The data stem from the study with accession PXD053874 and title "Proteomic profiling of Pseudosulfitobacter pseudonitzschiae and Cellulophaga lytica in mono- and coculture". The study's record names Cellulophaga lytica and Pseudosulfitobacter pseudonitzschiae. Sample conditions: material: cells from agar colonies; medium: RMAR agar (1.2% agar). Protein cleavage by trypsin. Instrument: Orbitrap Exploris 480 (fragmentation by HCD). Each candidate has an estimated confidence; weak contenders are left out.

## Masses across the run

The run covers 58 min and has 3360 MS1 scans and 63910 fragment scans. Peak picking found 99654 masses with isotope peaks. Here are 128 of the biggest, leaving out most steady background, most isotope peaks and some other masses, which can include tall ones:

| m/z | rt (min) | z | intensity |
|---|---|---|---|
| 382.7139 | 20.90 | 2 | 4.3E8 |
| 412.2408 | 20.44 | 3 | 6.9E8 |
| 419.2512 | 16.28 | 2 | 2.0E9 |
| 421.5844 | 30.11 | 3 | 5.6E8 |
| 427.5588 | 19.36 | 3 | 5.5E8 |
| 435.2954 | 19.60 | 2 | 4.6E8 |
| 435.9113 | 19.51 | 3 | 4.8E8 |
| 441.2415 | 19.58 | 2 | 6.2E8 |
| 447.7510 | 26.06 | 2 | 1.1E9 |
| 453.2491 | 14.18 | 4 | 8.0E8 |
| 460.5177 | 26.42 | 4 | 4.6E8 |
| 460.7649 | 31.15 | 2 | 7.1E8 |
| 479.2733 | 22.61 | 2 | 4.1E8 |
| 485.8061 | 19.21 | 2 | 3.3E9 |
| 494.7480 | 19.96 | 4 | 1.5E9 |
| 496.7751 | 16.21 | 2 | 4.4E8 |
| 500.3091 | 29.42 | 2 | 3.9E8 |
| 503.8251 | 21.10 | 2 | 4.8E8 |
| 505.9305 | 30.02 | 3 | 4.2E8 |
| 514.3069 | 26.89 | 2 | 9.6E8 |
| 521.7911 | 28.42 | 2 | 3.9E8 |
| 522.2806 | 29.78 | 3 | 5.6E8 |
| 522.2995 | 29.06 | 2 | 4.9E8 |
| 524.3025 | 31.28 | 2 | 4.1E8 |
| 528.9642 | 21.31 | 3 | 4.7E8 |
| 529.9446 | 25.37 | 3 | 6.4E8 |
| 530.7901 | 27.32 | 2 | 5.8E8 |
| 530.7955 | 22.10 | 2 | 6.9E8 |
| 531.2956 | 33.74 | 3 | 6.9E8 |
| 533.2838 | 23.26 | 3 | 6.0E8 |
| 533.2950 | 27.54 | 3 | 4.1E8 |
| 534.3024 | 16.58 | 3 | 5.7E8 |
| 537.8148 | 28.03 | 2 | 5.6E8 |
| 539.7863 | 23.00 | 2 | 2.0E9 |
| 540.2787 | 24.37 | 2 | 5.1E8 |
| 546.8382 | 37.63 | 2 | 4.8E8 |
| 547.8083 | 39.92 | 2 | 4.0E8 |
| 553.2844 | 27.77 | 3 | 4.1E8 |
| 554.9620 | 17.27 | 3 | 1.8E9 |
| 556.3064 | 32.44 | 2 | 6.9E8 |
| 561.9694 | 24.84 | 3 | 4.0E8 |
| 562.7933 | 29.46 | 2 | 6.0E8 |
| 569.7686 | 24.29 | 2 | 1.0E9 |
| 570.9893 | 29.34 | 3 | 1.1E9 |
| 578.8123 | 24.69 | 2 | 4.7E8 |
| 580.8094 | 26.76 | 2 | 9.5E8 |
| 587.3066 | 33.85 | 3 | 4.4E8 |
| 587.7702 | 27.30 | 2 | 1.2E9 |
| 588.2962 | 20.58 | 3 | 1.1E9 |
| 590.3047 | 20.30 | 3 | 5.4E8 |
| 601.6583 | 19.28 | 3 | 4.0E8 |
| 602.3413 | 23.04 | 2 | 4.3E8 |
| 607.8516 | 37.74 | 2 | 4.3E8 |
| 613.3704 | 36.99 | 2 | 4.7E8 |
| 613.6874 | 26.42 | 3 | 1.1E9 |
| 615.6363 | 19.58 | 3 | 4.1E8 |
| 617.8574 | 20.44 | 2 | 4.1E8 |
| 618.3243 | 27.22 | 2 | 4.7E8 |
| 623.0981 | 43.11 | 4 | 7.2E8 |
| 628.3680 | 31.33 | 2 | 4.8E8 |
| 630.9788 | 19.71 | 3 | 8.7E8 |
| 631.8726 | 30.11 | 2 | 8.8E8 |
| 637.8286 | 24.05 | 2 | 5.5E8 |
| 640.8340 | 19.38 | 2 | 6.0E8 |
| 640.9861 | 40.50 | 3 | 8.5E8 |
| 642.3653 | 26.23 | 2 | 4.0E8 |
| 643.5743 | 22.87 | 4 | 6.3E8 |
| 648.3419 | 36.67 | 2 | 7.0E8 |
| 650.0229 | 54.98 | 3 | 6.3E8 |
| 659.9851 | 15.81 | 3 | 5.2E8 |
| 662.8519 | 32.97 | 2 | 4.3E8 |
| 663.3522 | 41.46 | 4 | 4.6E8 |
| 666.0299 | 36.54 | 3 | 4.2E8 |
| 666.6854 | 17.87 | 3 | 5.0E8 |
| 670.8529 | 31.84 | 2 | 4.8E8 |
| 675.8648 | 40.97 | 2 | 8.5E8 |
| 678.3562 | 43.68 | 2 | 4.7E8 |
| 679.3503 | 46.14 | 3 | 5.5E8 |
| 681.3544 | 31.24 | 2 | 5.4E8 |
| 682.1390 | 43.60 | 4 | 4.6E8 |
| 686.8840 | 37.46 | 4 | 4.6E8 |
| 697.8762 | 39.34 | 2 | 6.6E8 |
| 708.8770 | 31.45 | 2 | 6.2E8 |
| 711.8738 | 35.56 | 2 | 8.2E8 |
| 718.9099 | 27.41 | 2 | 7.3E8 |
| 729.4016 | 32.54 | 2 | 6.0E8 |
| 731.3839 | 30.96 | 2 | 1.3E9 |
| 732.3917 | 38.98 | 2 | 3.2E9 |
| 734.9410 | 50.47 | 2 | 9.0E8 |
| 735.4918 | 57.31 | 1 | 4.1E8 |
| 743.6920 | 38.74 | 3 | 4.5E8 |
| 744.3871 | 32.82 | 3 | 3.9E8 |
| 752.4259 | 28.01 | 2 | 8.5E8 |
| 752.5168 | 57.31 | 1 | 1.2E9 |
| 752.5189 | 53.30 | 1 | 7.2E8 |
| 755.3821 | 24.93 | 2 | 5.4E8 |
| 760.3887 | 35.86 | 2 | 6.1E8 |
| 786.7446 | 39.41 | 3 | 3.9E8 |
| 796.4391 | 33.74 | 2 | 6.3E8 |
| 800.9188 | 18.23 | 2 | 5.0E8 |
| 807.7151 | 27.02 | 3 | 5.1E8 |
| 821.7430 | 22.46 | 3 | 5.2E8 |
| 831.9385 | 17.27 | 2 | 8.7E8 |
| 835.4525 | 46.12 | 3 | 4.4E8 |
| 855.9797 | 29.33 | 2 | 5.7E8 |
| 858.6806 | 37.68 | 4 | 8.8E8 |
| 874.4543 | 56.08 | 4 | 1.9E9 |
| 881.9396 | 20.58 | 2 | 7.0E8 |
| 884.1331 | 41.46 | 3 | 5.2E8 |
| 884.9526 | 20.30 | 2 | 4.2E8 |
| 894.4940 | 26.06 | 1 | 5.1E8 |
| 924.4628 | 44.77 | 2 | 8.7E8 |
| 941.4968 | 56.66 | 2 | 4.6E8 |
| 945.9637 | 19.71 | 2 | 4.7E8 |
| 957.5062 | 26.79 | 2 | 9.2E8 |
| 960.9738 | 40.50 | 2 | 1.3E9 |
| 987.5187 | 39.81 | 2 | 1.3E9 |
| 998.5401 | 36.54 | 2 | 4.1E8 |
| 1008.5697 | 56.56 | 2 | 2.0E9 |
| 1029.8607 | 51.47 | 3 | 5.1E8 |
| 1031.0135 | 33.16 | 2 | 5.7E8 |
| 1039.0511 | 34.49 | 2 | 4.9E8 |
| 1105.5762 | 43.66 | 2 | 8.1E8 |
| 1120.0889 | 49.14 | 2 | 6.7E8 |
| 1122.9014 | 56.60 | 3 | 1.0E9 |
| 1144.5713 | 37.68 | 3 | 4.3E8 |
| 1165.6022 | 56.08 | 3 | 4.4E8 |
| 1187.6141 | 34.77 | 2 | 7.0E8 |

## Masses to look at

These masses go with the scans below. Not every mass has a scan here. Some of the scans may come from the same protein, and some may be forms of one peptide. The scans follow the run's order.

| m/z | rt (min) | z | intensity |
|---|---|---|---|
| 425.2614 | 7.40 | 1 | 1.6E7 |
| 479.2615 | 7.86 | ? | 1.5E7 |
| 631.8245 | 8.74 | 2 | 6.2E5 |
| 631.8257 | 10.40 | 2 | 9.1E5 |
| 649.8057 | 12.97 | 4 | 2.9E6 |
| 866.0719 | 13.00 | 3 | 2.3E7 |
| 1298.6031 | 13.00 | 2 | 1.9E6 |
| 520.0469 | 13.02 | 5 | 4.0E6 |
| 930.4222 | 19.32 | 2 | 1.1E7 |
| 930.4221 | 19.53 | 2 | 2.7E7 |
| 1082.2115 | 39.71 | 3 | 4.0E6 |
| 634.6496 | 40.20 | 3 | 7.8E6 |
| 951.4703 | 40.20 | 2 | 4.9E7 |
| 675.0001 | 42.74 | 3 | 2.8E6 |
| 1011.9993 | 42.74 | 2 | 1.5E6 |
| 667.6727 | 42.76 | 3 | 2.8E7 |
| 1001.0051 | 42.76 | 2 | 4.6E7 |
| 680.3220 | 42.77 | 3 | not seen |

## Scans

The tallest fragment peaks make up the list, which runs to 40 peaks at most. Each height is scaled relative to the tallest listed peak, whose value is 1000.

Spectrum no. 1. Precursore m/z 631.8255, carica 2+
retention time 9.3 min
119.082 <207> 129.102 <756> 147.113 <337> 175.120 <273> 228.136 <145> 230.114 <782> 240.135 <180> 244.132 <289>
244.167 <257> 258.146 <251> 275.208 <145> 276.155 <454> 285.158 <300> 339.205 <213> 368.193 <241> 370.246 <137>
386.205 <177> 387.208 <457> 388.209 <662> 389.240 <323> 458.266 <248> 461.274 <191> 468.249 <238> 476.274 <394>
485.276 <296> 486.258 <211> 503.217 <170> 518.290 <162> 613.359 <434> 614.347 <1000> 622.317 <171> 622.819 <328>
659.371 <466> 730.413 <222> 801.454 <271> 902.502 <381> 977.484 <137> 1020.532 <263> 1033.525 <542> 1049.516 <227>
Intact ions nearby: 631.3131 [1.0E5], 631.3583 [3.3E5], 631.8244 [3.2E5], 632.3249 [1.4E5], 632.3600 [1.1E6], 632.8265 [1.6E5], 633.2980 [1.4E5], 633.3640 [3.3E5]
Interpretation: TQMTAAPTSVQK
Match confidence: 99%
Fragment assignments: 147.11 [y1]; 461.27 [y4]; 659.37 [y6]; 730.41 [y7]; 801.45 [y8]; 902.50 [y9]; 1033.53 [y10]; 230.11 [b2]; 129.10 [y1-H2O]; 258.15 [y2-NH3]; 622.82 [precursor-H2O 2+]; 240.14 [int(AAP)]; 244.13 [int(TAA)]

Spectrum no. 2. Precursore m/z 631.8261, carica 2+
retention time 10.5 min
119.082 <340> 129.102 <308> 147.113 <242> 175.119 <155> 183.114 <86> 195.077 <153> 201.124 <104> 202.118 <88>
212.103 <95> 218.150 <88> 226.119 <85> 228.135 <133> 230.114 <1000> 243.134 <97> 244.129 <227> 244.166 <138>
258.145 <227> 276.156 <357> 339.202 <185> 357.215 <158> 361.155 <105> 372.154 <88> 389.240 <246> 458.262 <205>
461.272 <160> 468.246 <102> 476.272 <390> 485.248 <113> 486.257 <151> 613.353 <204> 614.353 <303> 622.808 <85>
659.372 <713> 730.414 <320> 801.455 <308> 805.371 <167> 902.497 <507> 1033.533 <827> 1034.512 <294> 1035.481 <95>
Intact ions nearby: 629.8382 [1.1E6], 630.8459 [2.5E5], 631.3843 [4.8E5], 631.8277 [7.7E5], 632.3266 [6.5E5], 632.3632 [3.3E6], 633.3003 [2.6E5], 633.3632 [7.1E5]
The same precursor as scan 1. Shared peaks include scan 1's b2, y1, y4, y6, y7, y8, y9 and y10.
Interpretation: TQMTAAPTSVQK
Match confidence: 99%
Fragment assignments: 147.11 [y1]; 461.27 [y4]; 659.37 [y6]; 730.41 [y7]; 801.46 [y8]; 902.50 [y9]; 1033.53 [y10]; 230.11 [b2]; 361.16 [b3]; 129.10 [y1-H2O]; 258.15 [y2-NH3]; 357.22 [y3-NH3]; 212.10 [b2-H2O]; 202.12 [a2]; 226.12 [int(TAA-H2O)]; 228.14 [int(VQ)]; 244.13 [int(TAA)]

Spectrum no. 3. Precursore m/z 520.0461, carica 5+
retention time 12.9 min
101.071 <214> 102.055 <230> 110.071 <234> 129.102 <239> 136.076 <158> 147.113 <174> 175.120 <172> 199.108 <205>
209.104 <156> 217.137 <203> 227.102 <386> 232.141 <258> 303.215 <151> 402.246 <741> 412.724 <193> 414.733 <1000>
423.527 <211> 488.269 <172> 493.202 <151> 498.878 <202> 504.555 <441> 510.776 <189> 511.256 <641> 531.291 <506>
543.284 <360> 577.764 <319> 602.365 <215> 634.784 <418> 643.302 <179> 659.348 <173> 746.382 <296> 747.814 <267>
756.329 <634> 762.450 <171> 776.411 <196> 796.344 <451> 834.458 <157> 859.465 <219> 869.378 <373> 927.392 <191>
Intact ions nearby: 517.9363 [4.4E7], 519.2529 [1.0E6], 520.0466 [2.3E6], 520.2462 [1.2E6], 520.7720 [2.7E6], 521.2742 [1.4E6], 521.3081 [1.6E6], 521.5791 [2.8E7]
Interpretation: HAEKDRSNSENQDPELSQEGLGR
Match confidence: 99%
Fragment assignments: 175.12 [y1]; 232.14 [y2]; 402.25 [y4]; 531.29 [y5]; 659.35 [y6]; 746.38 [y7]; 859.47 [y8]; 543.28 [y10 2+]; 209.10 [b2]; 577.76 [b10 2+]; 634.78 [b11 2+]; 423.53 [b11 3+]; 756.33 [b13 2+]; 504.56 [b13 3+]; 869.38 [b15 2+]; 747.81 [b13-NH3 2+]; 796.34 [b14-NH3 2+]; 199.11 [int(PE-CO)]; 227.10 [int(PE)]; 101.07 [immonium Q]; 102.06 [immonium E]; 110.07 [immonium H]

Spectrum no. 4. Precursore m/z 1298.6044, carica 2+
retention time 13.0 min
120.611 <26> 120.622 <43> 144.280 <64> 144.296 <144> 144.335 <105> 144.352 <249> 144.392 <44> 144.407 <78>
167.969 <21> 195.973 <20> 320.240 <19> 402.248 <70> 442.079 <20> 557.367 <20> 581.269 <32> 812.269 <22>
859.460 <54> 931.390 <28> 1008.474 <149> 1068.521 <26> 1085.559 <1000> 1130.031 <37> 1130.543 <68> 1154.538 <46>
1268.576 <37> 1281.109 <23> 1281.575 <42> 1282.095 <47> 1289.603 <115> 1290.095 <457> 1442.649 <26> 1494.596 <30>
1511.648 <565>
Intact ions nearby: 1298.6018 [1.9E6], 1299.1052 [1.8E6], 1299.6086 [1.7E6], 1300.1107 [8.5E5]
Interpretation: HAEKDRSNSENQDPELSQEGLGR
Match confidence: 90%
Fragment assignments: 402.25 [y4]; 859.46 [y8]; 1085.56 [y10]; 1008.47 [y18 2+]; 1130.03 [y20 2+]; 581.27 [b5]; 1154.54 [b10]; 1268.58 [b11]; 1511.65 [b13]; 1068.52 [y10-NH3]; 1494.60 [b13-NH3]; 1289.60 [precursor-H2O 2+]; 1290.10 [precursor-NH3 2+]; 1130.54 [y20 2+ 13C]

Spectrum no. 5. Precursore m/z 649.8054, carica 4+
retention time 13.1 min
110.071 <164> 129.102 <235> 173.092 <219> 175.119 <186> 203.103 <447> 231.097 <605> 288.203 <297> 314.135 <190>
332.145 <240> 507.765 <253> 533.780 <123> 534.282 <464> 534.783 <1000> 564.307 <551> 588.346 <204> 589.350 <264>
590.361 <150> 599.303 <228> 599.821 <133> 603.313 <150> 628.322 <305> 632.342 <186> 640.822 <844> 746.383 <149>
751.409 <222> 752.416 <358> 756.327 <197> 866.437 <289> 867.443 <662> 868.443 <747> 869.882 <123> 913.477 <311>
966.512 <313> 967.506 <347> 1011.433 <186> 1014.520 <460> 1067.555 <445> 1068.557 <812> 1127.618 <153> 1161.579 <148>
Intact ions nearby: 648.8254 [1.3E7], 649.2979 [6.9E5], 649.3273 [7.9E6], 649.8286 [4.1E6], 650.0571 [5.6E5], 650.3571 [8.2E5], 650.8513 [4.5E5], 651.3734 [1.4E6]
The same neutral mass as scan 3, in a different charge state and at about the same time. Shared peaks include that scan's b13 2+, y1 and y7.
Interpretation: HAEKDRSNSENQDPELSQEGLGR
Match confidence: 60%
Fragment assignments: 175.12 [y1]; 746.38 [y7]; 756.33 [b13 2+]; 1067.56 [y10-H2O]; 534.28 [y10-H2O 2+]; 110.07 [immonium H]
Looks chimeric with: TETVDYGKVER, 2+, precursor 648.83. Ions: 231.10 [b2]; 332.15 [b3]; 588.35 [y5]; 751.41 [y6]; 866.44 [y7]

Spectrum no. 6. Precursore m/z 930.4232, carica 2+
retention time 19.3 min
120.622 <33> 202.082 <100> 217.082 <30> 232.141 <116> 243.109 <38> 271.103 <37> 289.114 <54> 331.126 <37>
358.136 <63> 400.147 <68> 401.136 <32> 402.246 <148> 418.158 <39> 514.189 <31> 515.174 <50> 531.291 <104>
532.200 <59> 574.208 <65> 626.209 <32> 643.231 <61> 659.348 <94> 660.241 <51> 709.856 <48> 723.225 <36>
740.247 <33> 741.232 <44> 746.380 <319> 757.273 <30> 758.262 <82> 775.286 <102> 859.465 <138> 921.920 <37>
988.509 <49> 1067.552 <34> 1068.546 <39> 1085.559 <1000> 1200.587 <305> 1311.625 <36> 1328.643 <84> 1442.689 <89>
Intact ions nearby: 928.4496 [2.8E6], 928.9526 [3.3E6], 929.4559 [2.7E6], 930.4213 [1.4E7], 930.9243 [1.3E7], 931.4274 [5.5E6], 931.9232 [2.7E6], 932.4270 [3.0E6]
Against scan 3, this peptide measures about 736.36 Da lighter. The peaks in common include scan 3's y2, y4, y5, y6, y7 and y8.
Interpretation: SNSENQDPELSQEGLGR
Match confidence: 99%
Fragment assignments: 232.14 [y2]; 402.25 [y4]; 531.29 [y5]; 659.35 [y6]; 746.38 [y7]; 859.47 [y8]; 988.51 [y9]; 1085.56 [y10]; 1200.59 [y11]; 1328.64 [y12]; 1442.69 [y13]; 202.08 [b2]; 289.11 [b3]; 418.16 [b4]; 532.20 [b5]; 775.29 [b7]; 1067.55 [y10-H2O]; 1311.63 [y12-NH3]; 271.10 [b3-H2O]; 400.15 [b4-H2O]; 514.19 [b5-H2O]; 515.17 [b5-NH3]; 643.23 [b6-NH3]; 757.27 [b7-H2O]; 758.26 [b7-NH3]; 217.08 [int(SE)]; 243.11 [int(NQ)]; 331.13 [int(NSE)]; 358.14 [int(NQD)]; 1068.55 [y10-H2O 13C]

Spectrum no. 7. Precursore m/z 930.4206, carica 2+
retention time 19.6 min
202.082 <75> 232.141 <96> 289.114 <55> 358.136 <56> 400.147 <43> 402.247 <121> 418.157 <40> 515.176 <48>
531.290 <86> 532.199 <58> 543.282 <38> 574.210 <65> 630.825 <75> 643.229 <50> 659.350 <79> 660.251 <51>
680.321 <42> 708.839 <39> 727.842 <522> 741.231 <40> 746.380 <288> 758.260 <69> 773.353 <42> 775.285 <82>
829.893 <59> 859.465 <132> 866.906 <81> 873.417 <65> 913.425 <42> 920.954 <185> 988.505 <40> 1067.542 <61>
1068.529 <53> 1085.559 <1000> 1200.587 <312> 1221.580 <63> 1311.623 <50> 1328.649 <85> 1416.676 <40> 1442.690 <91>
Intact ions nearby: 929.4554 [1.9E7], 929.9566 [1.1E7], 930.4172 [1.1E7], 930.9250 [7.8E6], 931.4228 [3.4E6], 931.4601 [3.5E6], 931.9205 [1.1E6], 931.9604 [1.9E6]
Same precursor as scan 6 and at about the same time. The peaks in common include that scan's y6, y7, y8, y9, y10, y11, y12 and y13.
Interpretation: SNSENQDPELSQEGLGR
Match confidence: 99%
Fragment assignments: 232.14 [y2]; 402.25 [y4]; 531.29 [y5]; 659.35 [y6]; 746.38 [y7]; 859.47 [y8]; 988.51 [y9]; 1085.56 [y10]; 543.28 [y10 2+]; 1200.59 [y11]; 1328.65 [y12]; 1442.69 [y13]; 202.08 [b2]; 289.11 [b3]; 418.16 [b4]; 532.20 [b5]; 775.29 [b7]; 1067.54 [y10-H2O]; 1068.53 [y10-NH3]; 1311.62 [y12-NH3]; 400.15 [b4-H2O]; 515.18 [b5-NH3]; 643.23 [b6-NH3]; 758.26 [b7-NH3]; 358.14 [int(NQD)]

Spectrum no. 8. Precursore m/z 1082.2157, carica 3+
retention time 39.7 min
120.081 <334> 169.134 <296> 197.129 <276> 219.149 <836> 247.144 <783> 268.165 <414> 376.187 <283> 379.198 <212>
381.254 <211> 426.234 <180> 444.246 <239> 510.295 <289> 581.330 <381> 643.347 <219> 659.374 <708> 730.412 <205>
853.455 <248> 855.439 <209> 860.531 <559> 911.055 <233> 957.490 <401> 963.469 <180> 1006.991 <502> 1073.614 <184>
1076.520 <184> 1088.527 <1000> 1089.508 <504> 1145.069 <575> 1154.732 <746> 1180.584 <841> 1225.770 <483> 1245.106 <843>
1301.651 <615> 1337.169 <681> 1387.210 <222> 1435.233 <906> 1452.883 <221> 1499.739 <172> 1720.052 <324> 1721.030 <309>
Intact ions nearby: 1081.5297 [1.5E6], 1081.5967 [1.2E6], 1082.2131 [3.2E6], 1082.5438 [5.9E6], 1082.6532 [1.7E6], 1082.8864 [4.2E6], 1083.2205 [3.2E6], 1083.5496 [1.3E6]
Interpretation: VFEPVALEAIYSTDYQRTQMTAAPTSVQK
Match confidence: 90%
Fragment assignments: 659.37 [y6]; 730.41 [y7]; 855.44 [y15 2+]; 963.47 [y17 2+]; 1006.99 [y18 2+]; 1088.53 [y19 2+]; 1145.07 [y20 2+]; 1180.58 [y21 2+]; 1245.11 [y22 2+]; 1301.65 [y23 2+]; 1337.17 [y24 2+]; 1435.23 [y26 2+]; 1499.74 [y27 2+]; 247.14 [b2]; 376.19 [b3]; 643.35 [b6]; 444.25 [y4-NH3]; 219.15 [a2]; 169.13 [int(PV-CO)]; 197.13 [int(PV)]; 268.17 [int(PVA)]; 381.25 [int(PVAL)]; 510.30 [int(PVALE)]; 581.33 [int(PVALEA)]; 120.08 [immonium F]

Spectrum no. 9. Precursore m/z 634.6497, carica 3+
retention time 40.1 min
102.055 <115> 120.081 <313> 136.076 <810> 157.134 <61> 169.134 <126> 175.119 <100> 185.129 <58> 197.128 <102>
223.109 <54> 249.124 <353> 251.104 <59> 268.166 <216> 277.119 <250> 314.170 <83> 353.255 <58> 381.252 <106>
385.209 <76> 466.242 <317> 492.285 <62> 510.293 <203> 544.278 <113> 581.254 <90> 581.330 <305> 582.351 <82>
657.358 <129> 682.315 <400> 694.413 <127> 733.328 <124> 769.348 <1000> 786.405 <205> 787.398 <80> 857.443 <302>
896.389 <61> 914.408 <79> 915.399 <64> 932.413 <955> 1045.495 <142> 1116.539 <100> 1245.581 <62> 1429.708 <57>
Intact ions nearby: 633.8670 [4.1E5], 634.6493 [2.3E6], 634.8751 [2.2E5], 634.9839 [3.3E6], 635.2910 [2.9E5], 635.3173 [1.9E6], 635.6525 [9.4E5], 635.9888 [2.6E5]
Interpretation: FEPVALEAIYSTDYQR
Match confidence: 99%
Fragment assignments: 175.12 [y1]; 466.24 [y3]; 682.32 [y5]; 769.35 [y6]; 932.41 [y7]; 1045.50 [y8]; 1116.54 [y9]; 1245.58 [y10]; 1429.71 [y12]; 277.12 [b2]; 544.28 [b5]; 657.36 [b6]; 786.41 [b7]; 857.44 [b8]; 914.41 [y7-H2O]; 249.12 [a2]; 157.13 [int(AL-CO)]; 169.13 [int(PV-CO)]; 185.13 [int(AL)]; 197.13 [int(PV)]; 223.11 [int(YS-CO)]; 251.10 [int(YS)]; 268.17 [int(PVA)]; 314.17 [int(ALE)]; 381.25 [int(PVAL)]; 385.21 [int(ALEA)]; 510.29 [int(PVALE)]; 581.33 [int(PVALEA)]; 102.06 [immonium E]; 120.08 [immonium F]; 136.08 [immonium Y]

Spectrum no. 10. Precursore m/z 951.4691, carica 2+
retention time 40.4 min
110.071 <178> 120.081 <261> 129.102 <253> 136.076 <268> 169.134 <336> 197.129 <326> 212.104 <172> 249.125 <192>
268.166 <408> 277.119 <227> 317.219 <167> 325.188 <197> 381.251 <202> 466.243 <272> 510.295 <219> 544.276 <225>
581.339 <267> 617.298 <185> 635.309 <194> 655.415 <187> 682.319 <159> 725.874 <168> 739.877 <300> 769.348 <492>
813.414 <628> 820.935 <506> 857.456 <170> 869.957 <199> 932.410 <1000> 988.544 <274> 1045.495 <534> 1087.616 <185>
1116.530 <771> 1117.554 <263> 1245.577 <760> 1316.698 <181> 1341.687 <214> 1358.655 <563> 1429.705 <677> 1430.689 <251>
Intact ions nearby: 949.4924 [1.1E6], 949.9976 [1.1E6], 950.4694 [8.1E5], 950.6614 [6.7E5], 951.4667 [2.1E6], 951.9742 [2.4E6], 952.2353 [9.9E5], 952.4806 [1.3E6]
The same neutral mass as scan 9, at another charge and at about the same time. Shared peaks include scan 9's y3, y5, y6, y7, y8, y9, y10 and y12.
Interpretation: FEPVALEAIYSTDYQR
Match confidence: 99%
Fragment assignments: 466.24 [y3]; 682.32 [y5]; 769.35 [y6]; 932.41 [y7]; 1045.50 [y8]; 1116.53 [y9]; 1245.58 [y10]; 1358.66 [y11]; 1429.71 [y12]; 813.41 [y14 2+]; 277.12 [b2]; 544.28 [b5]; 249.13 [a2]; 169.13 [int(PV-CO)]; 197.13 [int(PV)]; 268.17 [int(PVA)]; 381.25 [int(PVAL)]; 510.30 [int(PVALE)]; 120.08 [immonium F]; 136.08 [immonium Y]

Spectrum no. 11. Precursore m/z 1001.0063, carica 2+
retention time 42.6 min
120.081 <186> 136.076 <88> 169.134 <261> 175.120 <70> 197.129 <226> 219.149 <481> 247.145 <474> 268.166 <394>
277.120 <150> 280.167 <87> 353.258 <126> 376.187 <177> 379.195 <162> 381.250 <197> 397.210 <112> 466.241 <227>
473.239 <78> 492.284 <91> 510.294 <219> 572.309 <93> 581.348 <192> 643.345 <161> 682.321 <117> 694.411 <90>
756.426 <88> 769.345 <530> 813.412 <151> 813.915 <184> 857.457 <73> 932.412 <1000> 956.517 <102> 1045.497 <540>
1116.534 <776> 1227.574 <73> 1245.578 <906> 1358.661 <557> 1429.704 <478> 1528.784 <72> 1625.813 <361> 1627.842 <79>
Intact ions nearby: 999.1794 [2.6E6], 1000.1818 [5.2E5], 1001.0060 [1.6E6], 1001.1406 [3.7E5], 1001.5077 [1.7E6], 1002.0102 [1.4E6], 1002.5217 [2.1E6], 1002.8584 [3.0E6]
Compared with scan 9, the neutral mass is about 99.07 Da heavier. The peaks in common include scan 9's y3, y5, y6, y7, y8, y9, y10 and y12. Shifted by that mass: that scan's b2 to 376.19 (b3 here), b5 to 643.35 (b6 here), b6 to 756.43 (b7 here), b8 to 956.52 (b9 here).
Interpretation: VFEPVALEAIYSTDYQR
Match confidence: 99%
Fragment assignments: 175.12 [y1]; 466.24 [y3]; 682.32 [y5]; 769.35 [y6]; 932.41 [y7]; 1045.50 [y8]; 1116.53 [y9]; 1245.58 [y10]; 1358.66 [y11]; 1429.70 [y12]; 1625.81 [y14]; 813.41 [y14 2+]; 247.15 [b2]; 376.19 [b3]; 473.24 [b4]; 572.31 [b5]; 643.35 [b6]; 756.43 [b7]; 956.52 [b9]; 1227.57 [y10-H2O]; 219.15 [a2]; 169.13 [int(PV-CO)]; 197.13 [int(PV)]; 268.17 [int(PVA)]; 277.12 [int(FE)]; 381.25 [int(PVAL)]; 397.21 [int(EPVA)]; 510.29 [int(PVALE)]; 120.08 [immonium F]; 136.08 [immonium Y]; 813.92 [y14 2+ 13C]

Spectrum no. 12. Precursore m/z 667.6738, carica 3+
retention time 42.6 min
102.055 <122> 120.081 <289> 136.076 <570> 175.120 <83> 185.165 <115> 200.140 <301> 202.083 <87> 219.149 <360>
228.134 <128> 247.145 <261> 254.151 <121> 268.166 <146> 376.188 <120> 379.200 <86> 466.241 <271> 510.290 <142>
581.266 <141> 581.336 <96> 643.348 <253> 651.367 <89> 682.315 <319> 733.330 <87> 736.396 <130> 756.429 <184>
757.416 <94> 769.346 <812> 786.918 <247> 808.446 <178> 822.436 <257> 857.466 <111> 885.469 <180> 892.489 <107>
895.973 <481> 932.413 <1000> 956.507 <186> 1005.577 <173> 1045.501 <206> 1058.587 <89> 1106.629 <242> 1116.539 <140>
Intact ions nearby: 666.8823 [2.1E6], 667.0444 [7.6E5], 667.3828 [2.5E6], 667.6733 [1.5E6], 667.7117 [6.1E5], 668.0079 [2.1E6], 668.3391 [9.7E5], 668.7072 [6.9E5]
Same neutral mass as scan 11, at another charge and at about the same time. Shared peaks include scan 11's b9, y1, y3, y5, y6, y7, y8 and y9.
Interpretation: VFEPVALEAIYSTDYQR
Match confidence: 99%
Fragment assignments: 175.12 [y1]; 466.24 [y3]; 581.27 [y4]; 682.32 [y5]; 769.35 [y6]; 932.41 [y7]; 1045.50 [y8]; 1116.54 [y9]; 247.15 [b2]; 376.19 [b3]; 643.35 [b6]; 756.43 [b7]; 885.47 [b8]; 956.51 [b9]; 219.15 [a2]; 268.17 [int(PVA)]; 510.29 [int(PVALE)]; 102.06 [immonium E]; 120.08 [immonium F]; 136.08 [immonium Y]

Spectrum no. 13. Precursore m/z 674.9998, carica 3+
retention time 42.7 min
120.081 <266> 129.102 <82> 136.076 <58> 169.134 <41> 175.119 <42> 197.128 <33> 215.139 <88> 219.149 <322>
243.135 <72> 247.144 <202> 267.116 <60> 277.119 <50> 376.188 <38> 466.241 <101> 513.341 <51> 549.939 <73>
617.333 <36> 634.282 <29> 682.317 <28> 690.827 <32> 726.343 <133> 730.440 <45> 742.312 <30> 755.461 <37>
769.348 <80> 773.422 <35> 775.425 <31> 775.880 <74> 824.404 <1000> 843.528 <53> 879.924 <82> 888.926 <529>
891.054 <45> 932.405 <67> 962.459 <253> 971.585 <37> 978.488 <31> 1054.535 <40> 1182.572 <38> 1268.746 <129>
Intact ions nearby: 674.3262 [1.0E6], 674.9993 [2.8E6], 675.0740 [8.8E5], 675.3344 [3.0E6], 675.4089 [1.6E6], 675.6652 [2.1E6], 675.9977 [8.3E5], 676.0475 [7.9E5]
Compared with scan 12, this peptide measures about 21.98 Da heavier. Recurring here: scan 12's b2, b3, y1, y3, y5, y6 and y7. Shifted by that mass: scan 12's b9 to 978.49.
Interpretation: VFEPVALEAIYSTDYQR with a sodium ion in place of a proton (+21.982 Da); the site is not settled
Match confidence: 90%
Fragment assignments: 175.12 [y1]; 466.24 [y3]; 682.32 [y5]; 769.35 [y6]; 932.41 [y7]; 634.28 [y10 2+]; 690.83 [y11 2+]; 726.34 [y12 2+]; 775.88 [y13 2+]; 824.40 [y14 2+]; 549.94 [y14 3+]; 888.93 [y15 2+]; 962.46 [y16 2+]; 247.14 [b2]; 376.19 [b3]; 978.49 [b9]; 879.92 [y15-H2O 2+]; 219.15 [a2]; 169.13 [int(PV-CO)]; 197.13 [int(PV)]; 277.12 [int(FE)]; 120.08 [immonium F]; 136.08 [immonium Y]

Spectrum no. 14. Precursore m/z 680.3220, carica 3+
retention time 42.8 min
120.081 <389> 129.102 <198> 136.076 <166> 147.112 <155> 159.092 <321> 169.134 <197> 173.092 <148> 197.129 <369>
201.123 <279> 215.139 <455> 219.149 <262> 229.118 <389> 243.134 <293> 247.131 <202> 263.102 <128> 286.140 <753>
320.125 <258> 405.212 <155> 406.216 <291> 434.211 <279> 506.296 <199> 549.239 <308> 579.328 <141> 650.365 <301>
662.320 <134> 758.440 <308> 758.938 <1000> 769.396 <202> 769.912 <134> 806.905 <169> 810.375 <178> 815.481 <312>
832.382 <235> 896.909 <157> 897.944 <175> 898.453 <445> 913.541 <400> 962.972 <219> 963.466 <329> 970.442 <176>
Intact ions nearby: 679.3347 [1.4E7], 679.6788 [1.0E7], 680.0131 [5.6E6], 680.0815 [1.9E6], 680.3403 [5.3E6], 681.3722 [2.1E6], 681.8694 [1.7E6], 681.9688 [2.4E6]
Interpretation: VFEPVALEAIYSTDYQR with a calcium ion in place of two protons (+37.947 Da); the site is not settled
Match confidence: 40%
Fragment assignments: 832.38 [y14 2+]; 896.91 [y15 2+]; 970.44 [y16 2+]; 219.15 [a2]; 120.08 [immonium F]; 136.08 [immonium Y]

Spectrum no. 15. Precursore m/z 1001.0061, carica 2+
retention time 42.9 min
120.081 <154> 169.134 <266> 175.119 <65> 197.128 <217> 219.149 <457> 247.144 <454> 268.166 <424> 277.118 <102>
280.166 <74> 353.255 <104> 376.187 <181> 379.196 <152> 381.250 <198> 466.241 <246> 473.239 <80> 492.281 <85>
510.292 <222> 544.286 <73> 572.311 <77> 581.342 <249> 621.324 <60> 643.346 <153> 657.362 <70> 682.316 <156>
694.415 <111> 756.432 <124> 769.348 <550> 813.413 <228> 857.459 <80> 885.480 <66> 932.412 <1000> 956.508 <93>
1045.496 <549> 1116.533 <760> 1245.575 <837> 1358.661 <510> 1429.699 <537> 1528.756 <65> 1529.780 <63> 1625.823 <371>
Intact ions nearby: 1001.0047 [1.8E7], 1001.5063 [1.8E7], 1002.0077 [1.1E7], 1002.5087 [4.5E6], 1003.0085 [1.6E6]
The same precursor as scan 11 and at about the same time. The peaks in common include that scan's y7, y8, y9, y10, y11, y12, y14 and y14 2+.
Interpretation: VFEPVALEAIYSTDYQR
Match confidence: 99%
Fragment assignments: 175.12 [y1]; 466.24 [y3]; 682.32 [y5]; 769.35 [y6]; 932.41 [y7]; 1045.50 [y8]; 1116.53 [y9]; 1245.58 [y10]; 1358.66 [y11]; 1429.70 [y12]; 1528.76 [y13]; 1625.82 [y14]; 813.41 [y14 2+]; 247.14 [b2]; 376.19 [b3]; 473.24 [b4]; 572.31 [b5]; 643.35 [b6]; 756.43 [b7]; 885.48 [b8]; 956.51 [b9]; 219.15 [a2]; 169.13 [int(PV-CO)]; 197.13 [int(PV)]; 268.17 [int(PVA)]; 277.12 [int(FE)]; 381.25 [int(PVAL)]; 510.29 [int(PVALE)]; 120.08 [immonium F]

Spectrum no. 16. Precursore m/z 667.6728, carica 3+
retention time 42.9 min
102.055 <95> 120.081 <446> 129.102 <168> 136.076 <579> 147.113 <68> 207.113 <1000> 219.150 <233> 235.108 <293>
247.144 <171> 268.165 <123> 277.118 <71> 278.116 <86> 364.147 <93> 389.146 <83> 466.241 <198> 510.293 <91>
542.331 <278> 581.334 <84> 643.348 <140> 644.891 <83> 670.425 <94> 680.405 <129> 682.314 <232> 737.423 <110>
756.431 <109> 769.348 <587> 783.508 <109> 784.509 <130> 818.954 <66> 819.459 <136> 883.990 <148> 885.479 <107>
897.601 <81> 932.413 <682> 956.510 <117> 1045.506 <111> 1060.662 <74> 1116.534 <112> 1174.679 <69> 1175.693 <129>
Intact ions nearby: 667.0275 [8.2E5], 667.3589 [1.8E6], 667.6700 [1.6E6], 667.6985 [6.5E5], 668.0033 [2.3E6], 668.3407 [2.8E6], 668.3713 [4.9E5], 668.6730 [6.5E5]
The same neutral mass as scan 15, in a different charge state and at about the same time. Shared peaks include that scan's b8, b9, y3, y5, y6, y7, y8 and y9.
Interpretation: VFEPVALEAIYSTDYQR
Match confidence: 99%
Fragment assignments: 466.24 [y3]; 682.31 [y5]; 769.35 [y6]; 932.41 [y7]; 1045.51 [y8]; 1116.53 [y9]; 247.14 [b2]; 643.35 [b6]; 756.43 [b7]; 885.48 [b8]; 956.51 [b9]; 219.15 [a2]; 268.17 [int(PVA)]; 277.12 [int(FE)]; 510.29 [int(PVALE)]; 581.33 [int(PVALEA)]; 102.06 [immonium E]; 120.08 [immonium F]; 136.08 [immonium Y]
Looks chimeric with: SFEYNALDYILKPINAK, 3+, precursor 667.03. Ions: 147.11 [y1]; 235.11 [b2]; 542.33 [y5]; 670.43 [y6]; 783.51 [y7]; 1174.68 [y10]

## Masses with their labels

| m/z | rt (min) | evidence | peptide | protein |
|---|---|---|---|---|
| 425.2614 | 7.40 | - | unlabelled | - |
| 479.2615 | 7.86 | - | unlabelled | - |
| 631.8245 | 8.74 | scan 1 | TQMTAAPTSVQK | Phosphoglycerate mutase (F0R9X2) |
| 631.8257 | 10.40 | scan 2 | TQMTAAPTSVQK | Phosphoglycerate mutase (F0R9X2) |
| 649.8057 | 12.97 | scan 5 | HAEKDRSNSENQDPELSQEGLGR (uncertain) | Phosphoglycerate mutase (F0R9X2), if the peptide is right |
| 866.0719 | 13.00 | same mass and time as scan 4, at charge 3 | HAEKDRSNSENQDPELSQEGLGR | Phosphoglycerate mutase (F0R9X2) |
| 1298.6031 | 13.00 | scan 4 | HAEKDRSNSENQDPELSQEGLGR | Phosphoglycerate mutase (F0R9X2) |
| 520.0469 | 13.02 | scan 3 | HAEKDRSNSENQDPELSQEGLGR | Phosphoglycerate mutase (F0R9X2) |
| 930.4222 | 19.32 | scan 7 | SNSENQDPELSQEGLGR | Phosphoglycerate mutase (F0R9X2) |
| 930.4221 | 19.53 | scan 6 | SNSENQDPELSQEGLGR | Phosphoglycerate mutase (F0R9X2) |
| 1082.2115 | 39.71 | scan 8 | VFEPVALEAIYSTDYQRTQMTAAPTSVQK | Phosphoglycerate mutase (F0R9X2) |
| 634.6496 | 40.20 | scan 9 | FEPVALEAIYSTDYQR | Phosphoglycerate mutase (F0R9X2) |
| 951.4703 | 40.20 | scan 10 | FEPVALEAIYSTDYQR | Phosphoglycerate mutase (F0R9X2) |
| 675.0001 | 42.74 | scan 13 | VFEPVALEAIYSTDYQR + a sodium ion in place of a proton (+21.982 Da) (site open) | Phosphoglycerate mutase (F0R9X2) |
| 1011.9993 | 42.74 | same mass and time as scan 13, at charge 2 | VFEPVALEAIYSTDYQR plus a sodium ion in place of a proton (+21.982 Da), site not determined | Phosphoglycerate mutase (F0R9X2) |
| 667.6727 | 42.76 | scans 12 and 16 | VFEPVALEAIYSTDYQR | Phosphoglycerate mutase (F0R9X2) |
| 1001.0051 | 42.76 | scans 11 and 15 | VFEPVALEAIYSTDYQR | Phosphoglycerate mutase (F0R9X2) |
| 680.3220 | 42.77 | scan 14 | VFEPVALEAIYSTDYQR plus a calcium ion in place of two protons (+37.947 Da), site not determined (only a guess) | Phosphoglycerate mutase (F0R9X2), if the peptide is right |

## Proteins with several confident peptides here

- Scans 1, 2, 3, 4, 6, 7, 8, 9, 10, 11, 12, 13, 15 and 16: 6 peptides of Phosphoglycerate mutase (Celly_2650, F0R9X2). These scans cover residues 43-65 and 72-100 of its 181 residues. Scans 5 and 14 may belong here too.